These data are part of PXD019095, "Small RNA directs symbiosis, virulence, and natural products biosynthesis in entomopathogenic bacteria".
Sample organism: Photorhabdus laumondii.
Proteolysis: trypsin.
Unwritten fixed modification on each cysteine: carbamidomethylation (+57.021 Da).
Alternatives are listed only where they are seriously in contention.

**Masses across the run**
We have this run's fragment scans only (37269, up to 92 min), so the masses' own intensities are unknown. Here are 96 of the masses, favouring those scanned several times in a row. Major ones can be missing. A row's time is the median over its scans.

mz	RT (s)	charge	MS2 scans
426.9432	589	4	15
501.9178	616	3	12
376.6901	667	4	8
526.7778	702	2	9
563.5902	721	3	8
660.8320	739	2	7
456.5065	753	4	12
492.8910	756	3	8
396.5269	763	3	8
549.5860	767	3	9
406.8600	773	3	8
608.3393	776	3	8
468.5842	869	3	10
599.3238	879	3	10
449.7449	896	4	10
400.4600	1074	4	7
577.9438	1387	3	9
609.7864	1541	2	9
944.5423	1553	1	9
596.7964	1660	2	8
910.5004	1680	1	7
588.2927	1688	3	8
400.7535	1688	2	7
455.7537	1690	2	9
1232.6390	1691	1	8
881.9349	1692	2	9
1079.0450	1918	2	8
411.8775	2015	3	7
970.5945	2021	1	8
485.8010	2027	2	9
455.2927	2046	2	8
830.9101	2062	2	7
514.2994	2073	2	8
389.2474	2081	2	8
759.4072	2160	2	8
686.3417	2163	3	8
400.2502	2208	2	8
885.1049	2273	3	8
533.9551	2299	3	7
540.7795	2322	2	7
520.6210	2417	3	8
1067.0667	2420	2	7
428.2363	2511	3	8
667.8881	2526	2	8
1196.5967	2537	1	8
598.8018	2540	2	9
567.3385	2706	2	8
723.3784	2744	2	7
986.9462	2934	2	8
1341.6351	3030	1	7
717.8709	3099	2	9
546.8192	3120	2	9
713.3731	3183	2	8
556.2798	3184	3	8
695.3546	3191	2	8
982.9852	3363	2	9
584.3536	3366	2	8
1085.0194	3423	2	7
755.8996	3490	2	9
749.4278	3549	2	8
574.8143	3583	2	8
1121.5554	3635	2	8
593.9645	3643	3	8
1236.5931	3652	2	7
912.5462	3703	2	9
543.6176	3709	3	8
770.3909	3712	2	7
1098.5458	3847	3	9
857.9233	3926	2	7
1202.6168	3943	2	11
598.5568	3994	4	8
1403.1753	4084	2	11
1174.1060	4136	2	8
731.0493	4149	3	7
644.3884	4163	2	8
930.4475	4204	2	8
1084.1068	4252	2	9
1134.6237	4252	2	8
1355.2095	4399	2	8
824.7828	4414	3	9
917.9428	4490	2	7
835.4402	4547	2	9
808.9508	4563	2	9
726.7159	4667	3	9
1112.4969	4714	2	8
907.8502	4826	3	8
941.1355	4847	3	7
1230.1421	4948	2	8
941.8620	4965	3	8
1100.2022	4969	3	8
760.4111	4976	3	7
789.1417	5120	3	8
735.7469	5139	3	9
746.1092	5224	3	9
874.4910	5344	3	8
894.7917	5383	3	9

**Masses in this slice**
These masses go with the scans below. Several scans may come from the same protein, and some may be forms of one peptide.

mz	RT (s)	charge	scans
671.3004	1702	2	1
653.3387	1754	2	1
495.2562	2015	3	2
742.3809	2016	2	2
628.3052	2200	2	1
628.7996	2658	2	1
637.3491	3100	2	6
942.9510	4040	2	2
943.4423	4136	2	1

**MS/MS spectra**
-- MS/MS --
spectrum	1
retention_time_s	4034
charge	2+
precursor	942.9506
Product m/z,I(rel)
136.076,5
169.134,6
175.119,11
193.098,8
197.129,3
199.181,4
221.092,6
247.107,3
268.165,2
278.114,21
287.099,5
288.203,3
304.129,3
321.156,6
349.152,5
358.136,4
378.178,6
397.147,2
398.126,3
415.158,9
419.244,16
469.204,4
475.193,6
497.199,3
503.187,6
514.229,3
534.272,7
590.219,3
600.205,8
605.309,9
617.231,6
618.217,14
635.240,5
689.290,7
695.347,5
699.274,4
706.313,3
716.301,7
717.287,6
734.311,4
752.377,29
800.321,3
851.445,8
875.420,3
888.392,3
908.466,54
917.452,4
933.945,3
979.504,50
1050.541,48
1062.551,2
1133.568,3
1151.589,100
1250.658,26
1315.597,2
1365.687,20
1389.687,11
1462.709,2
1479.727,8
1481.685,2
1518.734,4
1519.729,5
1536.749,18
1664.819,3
Peak assignments: y1 at 175.119 | y2 at 288.203 | y3 at 419.244 | y4 at 534.272 | y5 at 605.309 | y6 at 752.377 | y7 at 851.445 | y8 at 908.466 | y9 at 979.504 | y10 at 1050.541 | y11 at 1151.589 | y12 at 1250.658 | y13 at 1365.687 | y14 at 1479.727 | y15 at 1536.749 | y17 at 1664.819 | b2 at 221.092 | b3 at 278.114 | b4 at 349.152 | b7 at 635.240 | b8 at 734.311 | y14-NH3 at 1462.709 | y15-H2O at 1518.734 | y15-NH3 at 1519.729 | b6-NH3 at 503.187 | b7-H2O at 617.231 | b7-NH3 at 618.217 | b8-H2O at 716.301 | b8-NH3 at 717.287 | b10-H2O at 888.392 | a2 at 193.098 | a4 at 321.156 | a8 at 706.313 | prec-H2O(2+) at 933.945 | int GND at 287.099 | int AGND at 358.136 | immonium Y at 136.076
Ranking:
1. GYGAGNDVTAAGVFADMLR (0.99)
Protein: Bifunctional aspartokinase/homoserine dehydrogenase (thrA, A0A6L9JP66)

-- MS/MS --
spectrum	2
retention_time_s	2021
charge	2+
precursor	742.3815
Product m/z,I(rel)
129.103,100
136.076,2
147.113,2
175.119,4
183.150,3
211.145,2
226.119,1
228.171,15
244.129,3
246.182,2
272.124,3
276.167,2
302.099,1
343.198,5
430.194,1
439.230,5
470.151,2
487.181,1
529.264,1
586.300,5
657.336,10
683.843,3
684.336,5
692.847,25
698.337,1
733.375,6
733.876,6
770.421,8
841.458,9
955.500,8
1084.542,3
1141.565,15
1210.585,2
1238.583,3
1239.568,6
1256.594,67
Peak assignments: y1 at 175.119 | y2 at 276.167 | y3 at 439.230 | y4 at 586.300 | y5 at 657.336 | y6 at 770.421 | y7 at 841.458 | y8 at 955.500 | y9 at 1084.542 | y10 at 1141.565 | y11 at 1256.594 | y12(2+) at 692.847 | b2 at 228.171 | b3 at 343.198 | b5 at 529.264 | y11-H2O at 1238.583 | y11-NH3 at 1239.568 | y12-H2O(2+) at 683.843 | y12-NH3(2+) at 684.336 | b2-NH3 at 211.145 | prec-H2O(2+) at 733.375 | int KN(+0.98) at 244.129 | int N(+0.98)GE at 302.099 | int KN(+0.98)GE at 430.194 | immonium Y at 136.076 | prec-H2O(2+) isotope at 733.876
Ranking:
1. VKN(+0.98)GENALAFYTR (0.99)
Protein: Bifunctional aspartokinase/homoserine dehydrogenase (thrA, A0A6L9JP66)

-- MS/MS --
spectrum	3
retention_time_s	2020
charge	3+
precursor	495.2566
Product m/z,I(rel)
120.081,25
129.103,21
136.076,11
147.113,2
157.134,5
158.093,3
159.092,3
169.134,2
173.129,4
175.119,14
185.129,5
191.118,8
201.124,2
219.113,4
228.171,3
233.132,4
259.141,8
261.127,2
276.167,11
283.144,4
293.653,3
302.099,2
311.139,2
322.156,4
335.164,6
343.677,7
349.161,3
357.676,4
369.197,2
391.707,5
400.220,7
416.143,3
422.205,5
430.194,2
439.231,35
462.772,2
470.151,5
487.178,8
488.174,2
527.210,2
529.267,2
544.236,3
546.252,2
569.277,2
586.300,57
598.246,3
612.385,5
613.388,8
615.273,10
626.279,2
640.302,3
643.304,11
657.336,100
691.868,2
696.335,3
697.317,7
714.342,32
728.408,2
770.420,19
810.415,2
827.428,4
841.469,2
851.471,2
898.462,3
Same neutral mass as scan 2, at another charge and at about the same time. The peaks in common include that scan's b2, b5, y1, y2, y3, y4, y5 and y6.
Peak assignments: y1 at 175.119 | y2 at 276.167 | y3 at 439.231 | y4 at 586.300 | y4(2+) at 293.653 | y5 at 657.336 | y6 at 770.420 | b2 at 228.171 | b4 at 400.220 | b5 at 529.267 | b6 at 643.304 | b6(2+) at 322.156 | b7 at 714.342 | b7(2+) at 357.676 | b8 at 827.428 | b9 at 898.462 | y1-NH3 at 158.093 | y2-NH3 at 259.141 | y3-NH3 at 422.205 | y4-NH3 at 569.277 | b6-NH3 at 626.279 | b7-H2O at 696.335 | b7-NH3 at 697.317 | b7-NH3(2+) at 349.161 | int AL-CO at 157.134 | int AL at 185.129 | int AF-CO at 191.118 | int AF at 219.113 | int FY-CO at 283.144 | int N(+0.98)GE at 302.099 | int FY at 311.139 | int N(+0.98)GEN at 416.143 | int KN(+0.98)GE at 430.194 | immonium F at 120.081 | immonium Y at 136.076
Ranking:
1. VKN(+0.98)GENALAFYTR (0.95)
Protein: Bifunctional aspartokinase/homoserine dehydrogenase (thrA, A0A6L9JP66)

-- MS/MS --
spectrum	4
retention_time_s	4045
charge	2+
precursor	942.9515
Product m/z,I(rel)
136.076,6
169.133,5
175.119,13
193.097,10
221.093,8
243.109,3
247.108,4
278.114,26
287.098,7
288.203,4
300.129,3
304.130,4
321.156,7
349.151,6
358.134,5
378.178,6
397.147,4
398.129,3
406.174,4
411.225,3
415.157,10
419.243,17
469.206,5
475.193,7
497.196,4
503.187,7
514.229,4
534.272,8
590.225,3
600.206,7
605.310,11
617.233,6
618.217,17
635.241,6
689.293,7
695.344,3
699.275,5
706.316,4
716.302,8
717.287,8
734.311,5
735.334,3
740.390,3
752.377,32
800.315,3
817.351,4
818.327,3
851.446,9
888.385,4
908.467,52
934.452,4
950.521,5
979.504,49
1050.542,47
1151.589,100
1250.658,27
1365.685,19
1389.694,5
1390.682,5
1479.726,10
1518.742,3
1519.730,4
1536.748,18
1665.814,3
The same precursor as scan 1 and at about the same time. Shared peaks include that scan's y8, y9, y10, y11, y12, y13, y14 and y15.
Peak assignments: y1 at 175.119 | y2 at 288.203 | y3 at 419.243 | y4 at 534.272 | y5 at 605.310 | y6 at 752.377 | y7 at 851.446 | y8 at 908.467 | y9 at 979.504 | y10 at 1050.542 | y11 at 1151.589 | y12 at 1250.658 | y13 at 1365.685 | y14 at 1479.726 | y15 at 1536.748 | b2 at 221.093 | b3 at 278.114 | b4 at 349.151 | b5 at 406.174 | b7 at 635.241 | b8 at 734.311 | y15-H2O at 1518.742 | y15-NH3 at 1519.730 | b6-NH3 at 503.187 | b7-H2O at 617.233 | b7-NH3 at 618.217 | b8-H2O at 716.302 | b8-NH3 at 717.287 | b9-H2O at 817.351 | b9-NH3 at 818.327 | b10-H2O at 888.385 | a2 at 193.097 | a4 at 321.156 | a5 at 378.178 | a8 at 706.316 | int AGN at 243.109 | int GND at 287.098 | int GAGN at 300.129 | int AGND at 358.134 | immonium Y at 136.076
Ranking:
1. GYGAGNDVTAAGVFADMLR (0.99)
Protein: Bifunctional aspartokinase/homoserine dehydrogenase (thrA, A0A6L9JP66)

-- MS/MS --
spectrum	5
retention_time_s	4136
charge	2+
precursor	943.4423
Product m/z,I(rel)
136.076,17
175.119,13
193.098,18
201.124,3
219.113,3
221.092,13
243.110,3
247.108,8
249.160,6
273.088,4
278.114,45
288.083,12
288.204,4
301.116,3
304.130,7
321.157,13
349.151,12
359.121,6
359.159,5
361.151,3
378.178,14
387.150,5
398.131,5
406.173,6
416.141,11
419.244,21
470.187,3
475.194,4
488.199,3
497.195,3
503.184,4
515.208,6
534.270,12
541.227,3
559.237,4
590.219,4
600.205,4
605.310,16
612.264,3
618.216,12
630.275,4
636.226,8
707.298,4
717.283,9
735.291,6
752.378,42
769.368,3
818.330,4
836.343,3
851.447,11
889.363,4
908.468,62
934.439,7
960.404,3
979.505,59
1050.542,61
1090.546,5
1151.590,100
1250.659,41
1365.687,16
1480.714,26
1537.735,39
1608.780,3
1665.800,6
Against scan 4, the neutral mass is about 0.98 Da heavier. Recurring here: scan 4's y6, y7, y8, y9, y10, y11, y12 and y13. Shifted by that mass: that scan's b7 to 636.226, b8 to 735.291, y14 to 1480.714, y15 to 1537.735.
Peak assignments: y1 at 175.119 | y2 at 288.204 | y3 at 419.244 | y4 at 534.270 | y5 at 605.310 | y6 at 752.378 | y7 at 851.447 | y8 at 908.468 | y9 at 979.505 | y10 at 1050.542 | y11 at 1151.590 | y12 at 1250.659 | y13 at 1365.687 | y14 at 1480.714 | y15 at 1537.735 | y15(2+) at 769.368 | y16 at 1608.780 | y17 at 1665.800 | b2 at 221.092 | b3 at 278.114 | b4 at 349.151 | b5 at 406.173 | b7 at 636.226 | b8 at 735.291 | b9 at 836.343 | b6-H2O at 503.184 | b7-H2O at 618.216 | b8-H2O at 717.283 | b9-H2O at 818.330 | b10-H2O at 889.363 | b11-H2O at 960.404 | a2 at 193.098 | a4 at 321.157 | a5 at 378.178 | a8 at 707.298 | prec-H2O(2+) at 934.439 | int VT at 201.124 | int FA at 219.113 | int GN(+0.98)D at 288.083 | int GAGN(+0.98) at 301.116 | int AGN(+0.98)D at 359.121 | int GN(+0.98)DV at 387.150 | immonium Y at 136.076
Ranking:
1. GYGAGN(+0.98)DVTAAGVFADMLR (0.99)
Protein: Bifunctional aspartokinase/homoserine dehydrogenase (thrA, A0A6L9JP66)

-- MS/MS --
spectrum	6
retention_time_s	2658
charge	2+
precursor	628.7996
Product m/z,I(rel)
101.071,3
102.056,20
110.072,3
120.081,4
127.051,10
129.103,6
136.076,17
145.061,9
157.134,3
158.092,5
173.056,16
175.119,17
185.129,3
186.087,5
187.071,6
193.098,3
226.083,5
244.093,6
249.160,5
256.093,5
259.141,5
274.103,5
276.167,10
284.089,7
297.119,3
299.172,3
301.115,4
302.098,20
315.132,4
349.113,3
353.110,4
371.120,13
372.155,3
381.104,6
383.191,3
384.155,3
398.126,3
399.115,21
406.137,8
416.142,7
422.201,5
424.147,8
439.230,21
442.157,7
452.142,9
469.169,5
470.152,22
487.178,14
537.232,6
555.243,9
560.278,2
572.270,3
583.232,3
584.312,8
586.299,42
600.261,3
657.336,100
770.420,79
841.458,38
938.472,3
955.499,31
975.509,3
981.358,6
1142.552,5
Against scan 3, this peptide measures about 227.16 Da lighter. The peaks in common include scan 3's y1, y2, y3, y4, y5 and y6. Moved by the same mass: that scan's b4 to 173.056 (b2 here), b5 to 302.098 (b3 here), b6 to 416.142 (b4 here), b7 to 487.178 (b5 here), b8 to 600.261 (b6 here).
Peak assignments: y1 at 175.119 | y2 at 276.167 | y3 at 439.230 | y4 at 586.299 | y5 at 657.336 | y6 at 770.420 | y7 at 841.458 | y8 at 955.499 | b2 at 173.056 | b3 at 302.098 | b4 at 416.142 | b5 at 487.178 | b6 at 600.261 | y1-NH3 at 158.092 | y2-NH3 at 259.141 | y3-NH3 at 422.201 | y8-NH3 at 938.472 | b3-H2O at 284.089 | b4-H2O at 398.126 | b4-NH3 at 399.115 | b5-H2O at 469.169 | b5-NH3 at 470.152 | b6-NH3 at 583.232 | a2 at 145.061 | a3 at 274.103 | a6 at 572.270 | int AL-CO at 157.134 | int AL at 185.129 | int NA at 186.087 | int GE at 187.071 | int EN-H2O at 226.083 | int EN at 244.093 | int ENA-H2O at 297.119 | int NAL at 299.172 | int GEN at 301.115 | int ENA at 315.132 | int GENA at 372.155 | immonium E at 102.056 | immonium F at 120.081 | immonium Y at 136.076
Ranking:
1. N(+0.98)GENALAFYTR (0.95)
Protein: Bifunctional aspartokinase/homoserine dehydrogenase (thrA, A0A6L9JP66)

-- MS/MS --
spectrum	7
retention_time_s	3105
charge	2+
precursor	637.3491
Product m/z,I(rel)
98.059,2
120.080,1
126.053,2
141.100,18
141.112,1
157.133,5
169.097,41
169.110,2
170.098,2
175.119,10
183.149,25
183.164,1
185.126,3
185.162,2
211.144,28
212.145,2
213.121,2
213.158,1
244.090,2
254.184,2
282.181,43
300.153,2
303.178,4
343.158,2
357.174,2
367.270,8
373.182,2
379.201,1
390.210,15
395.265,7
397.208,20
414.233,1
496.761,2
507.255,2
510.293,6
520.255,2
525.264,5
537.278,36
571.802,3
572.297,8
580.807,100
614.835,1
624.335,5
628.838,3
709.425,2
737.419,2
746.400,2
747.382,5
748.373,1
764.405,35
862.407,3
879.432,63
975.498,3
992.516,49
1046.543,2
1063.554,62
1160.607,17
Peak assignments: y1 at 175.119 | y2 at 303.178 | y3 at 390.210 | y4 at 537.278 | y6 at 764.405 | y7 at 879.432 | y8 at 992.516 | y8(2+) at 496.761 | y9 at 1063.554 | y10 at 1160.607 | y10(2+) at 580.807 | b2 at 211.144 | b3 at 282.181 | b4 at 395.265 | b5 at 510.293 | b7 at 737.419 | y3-NH3 at 373.182 | y4-NH3 at 520.255 | y6-H2O at 746.400 | y6-NH3 at 747.382 | y7-NH3 at 862.407 | y8-NH3 at 975.498 | y10-H2O(2+) at 571.802 | y10-NH3(2+) at 572.297 | a2 at 183.149 | a3 at 254.184 | a4 at 367.270 | a7 at 709.425 | prec-NH3(2+) at 628.838 | int PA-CO at 141.100 | int AL-CO at 157.133 | int PA at 169.097 | int AL at 185.126 | int DQ at 244.090 | int ALD at 300.153 | int DQV at 343.158 | int LDQ at 357.174 | int PALD at 397.208 | int PALDQ at 525.264 | int PALDQV at 624.335 | immonium F at 120.080 | int PA isotope at 170.098 | b2 isotope at 212.145 | y6-NH3 isotope at 748.373
Ranking:
1. LPALDQVFSQR (0.99)
Protein: Bifunctional aspartokinase/homoserine dehydrogenase (thrA, A0A6L9JP66)

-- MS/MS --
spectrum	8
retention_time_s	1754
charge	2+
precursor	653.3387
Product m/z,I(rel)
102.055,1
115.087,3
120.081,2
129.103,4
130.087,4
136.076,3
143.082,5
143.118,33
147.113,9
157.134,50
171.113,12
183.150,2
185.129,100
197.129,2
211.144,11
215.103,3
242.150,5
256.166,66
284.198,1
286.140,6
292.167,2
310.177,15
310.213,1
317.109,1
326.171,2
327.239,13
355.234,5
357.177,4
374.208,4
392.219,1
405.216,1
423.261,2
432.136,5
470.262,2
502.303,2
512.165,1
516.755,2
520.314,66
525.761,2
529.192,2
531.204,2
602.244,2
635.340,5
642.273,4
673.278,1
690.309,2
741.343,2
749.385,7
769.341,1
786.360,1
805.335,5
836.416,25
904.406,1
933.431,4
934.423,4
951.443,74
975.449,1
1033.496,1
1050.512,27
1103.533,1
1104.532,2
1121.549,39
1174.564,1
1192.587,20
Peak assignments: y1 at 147.113 | y2 at 310.177 | y3 at 423.261 | y4 at 520.314 | y5 at 635.340 | y6 at 749.385 | y7 at 836.416 | y8 at 951.443 | y9 at 1050.512 | y9(2+) at 525.761 | y10 at 1121.549 | y11 at 1192.587 | b2 at 185.129 | b3 at 256.166 | b4 at 355.234 | b5 at 470.262 | b8 at 786.360 | y1-H2O at 129.103 | y1-NH3 at 130.087 | y2-H2O at 292.167 | y4-H2O at 502.303 | y8-H2O at 933.431 | y8-NH3 at 934.423 | y9-H2O(2+) at 516.755 | y10-H2O at 1103.533 | y10-NH3 at 1104.532 | b8-NH3 at 769.341 | a2 at 157.134 | a4 at 327.239 | int AA-CO at 115.087 | int AA at 143.082 | int AV-CO at 143.118 | int AV at 171.113 | int PL-CO at 183.150 | int PL at 211.144 | int VD at 215.103 | int AAV at 242.150 | int AVD at 286.140 | int DSN at 317.109 | int DPL at 326.171 | int AAVD at 357.177 | int PLY at 374.208 | int DSND at 432.136 | immonium Y at 136.076
Ranking:
1. IAAVDSNDPLYK (0.99)
Protein: Bifunctional aspartokinase/homoserine dehydrogenase (thrA, A0A6L9JP66)

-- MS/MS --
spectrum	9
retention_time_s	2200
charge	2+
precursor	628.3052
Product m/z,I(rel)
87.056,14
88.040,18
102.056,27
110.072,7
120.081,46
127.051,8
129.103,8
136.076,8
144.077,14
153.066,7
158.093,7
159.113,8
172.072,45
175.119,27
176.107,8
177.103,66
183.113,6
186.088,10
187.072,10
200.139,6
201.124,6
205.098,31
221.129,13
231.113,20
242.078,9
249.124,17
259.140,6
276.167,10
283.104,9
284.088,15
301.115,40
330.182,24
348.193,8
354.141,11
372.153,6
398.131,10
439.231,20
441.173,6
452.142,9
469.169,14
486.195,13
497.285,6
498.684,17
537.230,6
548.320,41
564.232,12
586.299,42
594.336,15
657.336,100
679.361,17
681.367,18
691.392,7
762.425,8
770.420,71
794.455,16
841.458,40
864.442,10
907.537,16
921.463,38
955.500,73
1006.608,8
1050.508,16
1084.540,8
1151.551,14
Relative to scan 6, the neutral mass is about 0.99 Da lighter. Shared peaks include that scan's y1, y2, y3, y4, y5, y6, y7 and y8. Shifted by that mass: that scan's b2 to 172.072, b3 to 301.115, b5 to 486.195.
Peak assignments: y1 at 175.119 | y2 at 276.167 | y3 at 439.231 | y4 at 586.299 | y5 at 657.336 | y6 at 770.420 | y7 at 841.458 | y8 at 955.500 | y9 at 1084.540 | b2 at 172.072 | b3 at 301.115 | b5 at 486.195 | y1-NH3 at 158.093 | y2-NH3 at 259.140 | b3-H2O at 283.104 | b3-NH3 at 284.088 | b4-NH3 at 398.131 | b5-NH3 at 469.169 | a1 at 87.056 | a2 at 144.077 | int NA at 186.088 | int GE at 187.072 | int GENA at 372.153 | immonium E at 102.056 | immonium F at 120.081 | immonium Y at 136.076
Ranking:
1. NGENALAFYTR (0.99)
Protein: Bifunctional aspartokinase/homoserine dehydrogenase (thrA, A0A6L9JP66)
Further peaks fit a co-eluting peptide: GFEGGQMPLYR (2+, m/z 627.80): b2 at 205.098 | y4 at 548.320 | y5 at 679.361 | y7 at 864.442 | y8 at 921.463 | y9 at 1050.508

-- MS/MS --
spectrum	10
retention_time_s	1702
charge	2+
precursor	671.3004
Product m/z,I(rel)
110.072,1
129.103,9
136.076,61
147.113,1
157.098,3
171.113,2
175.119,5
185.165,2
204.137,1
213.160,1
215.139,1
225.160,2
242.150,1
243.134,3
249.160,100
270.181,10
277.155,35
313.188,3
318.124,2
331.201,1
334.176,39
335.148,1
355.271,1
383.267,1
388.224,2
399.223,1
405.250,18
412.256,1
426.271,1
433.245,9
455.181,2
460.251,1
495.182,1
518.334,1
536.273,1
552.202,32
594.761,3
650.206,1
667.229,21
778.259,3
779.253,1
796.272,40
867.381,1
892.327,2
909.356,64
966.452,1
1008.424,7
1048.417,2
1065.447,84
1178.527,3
Peak assignments: y1 at 175.119 | y2 at 335.148 | y3 at 495.182 | y4 at 552.202 | y5 at 667.229 | y6 at 796.272 | y7 at 909.356 | y7(2+) at 455.181 | y8 at 1008.424 | y9 at 1065.447 | y10 at 1178.527 | b2 at 277.155 | b3 at 334.176 | b4 at 433.245 | y2-NH3 at 318.124 | y5-NH3 at 650.206 | y6-H2O at 778.259 | y7-NH3 at 892.327 | y9-NH3 at 1048.417 | a2 at 249.160 | a4 at 405.250 | int GV-CO at 129.103 | int GV at 157.098 | int IG at 171.113 | int VI-CO at 185.165 | int VI at 213.160 | int IE-CO at 215.139 | int IE at 243.134 | int IGV at 270.181 | int IGVI at 383.267 | int GVIE at 399.223 | immonium Y at 136.076 | y6-H2O isotope at 779.253
Ranking:
1. YIGVIEDGCCR (0.99)
Protein: Bifunctional aspartokinase/homoserine dehydrogenase (thrA, A0A6L9JP66)

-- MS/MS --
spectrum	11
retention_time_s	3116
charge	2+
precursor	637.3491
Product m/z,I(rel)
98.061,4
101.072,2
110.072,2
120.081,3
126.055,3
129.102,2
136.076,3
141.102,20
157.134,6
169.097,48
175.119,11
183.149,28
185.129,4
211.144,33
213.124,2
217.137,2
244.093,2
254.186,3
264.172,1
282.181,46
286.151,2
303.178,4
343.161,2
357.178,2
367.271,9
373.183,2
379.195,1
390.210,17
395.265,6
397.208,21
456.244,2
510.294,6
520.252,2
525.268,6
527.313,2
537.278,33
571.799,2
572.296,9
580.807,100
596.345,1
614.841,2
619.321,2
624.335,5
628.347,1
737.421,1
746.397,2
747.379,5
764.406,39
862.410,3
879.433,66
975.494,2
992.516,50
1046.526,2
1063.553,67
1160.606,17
The same precursor as scan 7 and at about the same time. Shared peaks include scan 7's y3, y4, y6, y7, y8, y9, y10 and y10(2+).
Peak assignments: y1 at 175.119 | y2 at 303.178 | y3 at 390.210 | y4 at 537.278 | y6 at 764.406 | y7 at 879.433 | y8 at 992.516 | y9 at 1063.553 | y10 at 1160.606 | y10(2+) at 580.807 | b2 at 211.144 | b3 at 282.181 | b4 at 395.265 | b5 at 510.294 | b7 at 737.421 | y2-NH3 at 286.151 | y3-NH3 at 373.183 | y4-NH3 at 520.252 | y5-NH3 at 619.321 | y6-H2O at 746.397 | y6-NH3 at 747.379 | y7-NH3 at 862.410 | y8-NH3 at 975.494 | y9-NH3 at 1046.526 | y10-H2O(2+) at 571.799 | y10-NH3(2+) at 572.296 | b3-H2O at 264.172 | a2 at 183.149 | a3 at 254.186 | a4 at 367.271 | prec-H2O(2+) at 628.347 | int PA-CO at 141.102 | int AL-CO at 157.134 | int PA at 169.097 | int AL at 185.129 | int DQ at 244.093 | int DQV at 343.161 | int LDQ at 357.178 | int PALD at 397.208 | int LDQV at 456.244 | int PALDQ at 525.268 | int PALDQV at 624.335 | immonium Q at 101.072 | immonium F at 120.081
Ranking:
1. LPALDQVFSQR (0.99)
Protein: Bifunctional aspartokinase/homoserine dehydrogenase (thrA, A0A6L9JP66)

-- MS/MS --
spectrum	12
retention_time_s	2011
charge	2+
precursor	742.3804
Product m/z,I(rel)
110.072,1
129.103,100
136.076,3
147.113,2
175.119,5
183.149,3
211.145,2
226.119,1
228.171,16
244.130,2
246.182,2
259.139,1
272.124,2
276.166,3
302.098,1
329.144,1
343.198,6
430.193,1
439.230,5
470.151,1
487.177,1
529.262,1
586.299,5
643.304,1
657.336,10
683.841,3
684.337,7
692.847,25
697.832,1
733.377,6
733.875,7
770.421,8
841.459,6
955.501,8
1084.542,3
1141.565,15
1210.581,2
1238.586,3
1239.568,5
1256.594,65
The same neutral mass as scan 3, at another charge and at about the same time. The peaks in common include scan 3's b5, b6, y1, y2, y3, y4, y5 and y6.
Peak assignments: y1 at 175.119 | y2 at 276.166 | y3 at 439.230 | y4 at 586.299 | y5 at 657.336 | y6 at 770.421 | y7 at 841.459 | y8 at 955.501 | y9 at 1084.542 | y10 at 1141.565 | y11 at 1256.594 | y12(2+) at 692.847 | b2 at 228.171 | b3 at 343.198 | b5 at 529.262 | b6 at 643.304 | y2-NH3 at 259.139 | y11-H2O at 1238.586 | y11-NH3 at 1239.568 | y12-H2O(2+) at 683.841 | y12-NH3(2+) at 684.337 | b2-NH3 at 211.145 | prec-H2O(2+) at 733.377 | prec-NH3(2+) at 733.875 | int KN(+0.98) at 244.130 | int N(+0.98)GE at 302.098 | int KN(+0.98)GE at 430.193 | immonium Y at 136.076
Ranking:
1. VKN(+0.98)GENALAFYTR (0.99)
Protein: Bifunctional aspartokinase/homoserine dehydrogenase (thrA, A0A6L9JP66)

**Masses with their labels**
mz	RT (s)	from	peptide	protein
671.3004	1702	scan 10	YIGVIEDGCCR	thrA
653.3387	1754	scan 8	IAAVDSNDPLYK	thrA
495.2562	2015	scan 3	VKN(+0.98)GENALAFYTR	thrA
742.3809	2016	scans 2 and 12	VKN(+0.98)GENALAFYTR	thrA
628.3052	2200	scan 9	NGENALAFYTR	thrA
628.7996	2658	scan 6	N(+0.98)GENALAFYTR	thrA
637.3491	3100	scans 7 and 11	LPALDQVFSQR	thrA
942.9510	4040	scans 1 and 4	GYGAGNDVTAAGVFADMLR	thrA
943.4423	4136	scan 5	GYGAGN(+0.98)DVTAAGVFADMLR	thrA

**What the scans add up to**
- Scans 1, 2, 3, 4, 5, 6, 7, 8, 9, 10, 11 and 12: 6 peptides of Bifunctional aspartokinase/homoserine dehydrogenase (thrA, A0A6L9JP66). These scans cover residues 722-732, 745-755, 758-782 and 793-811 of its 819 residues.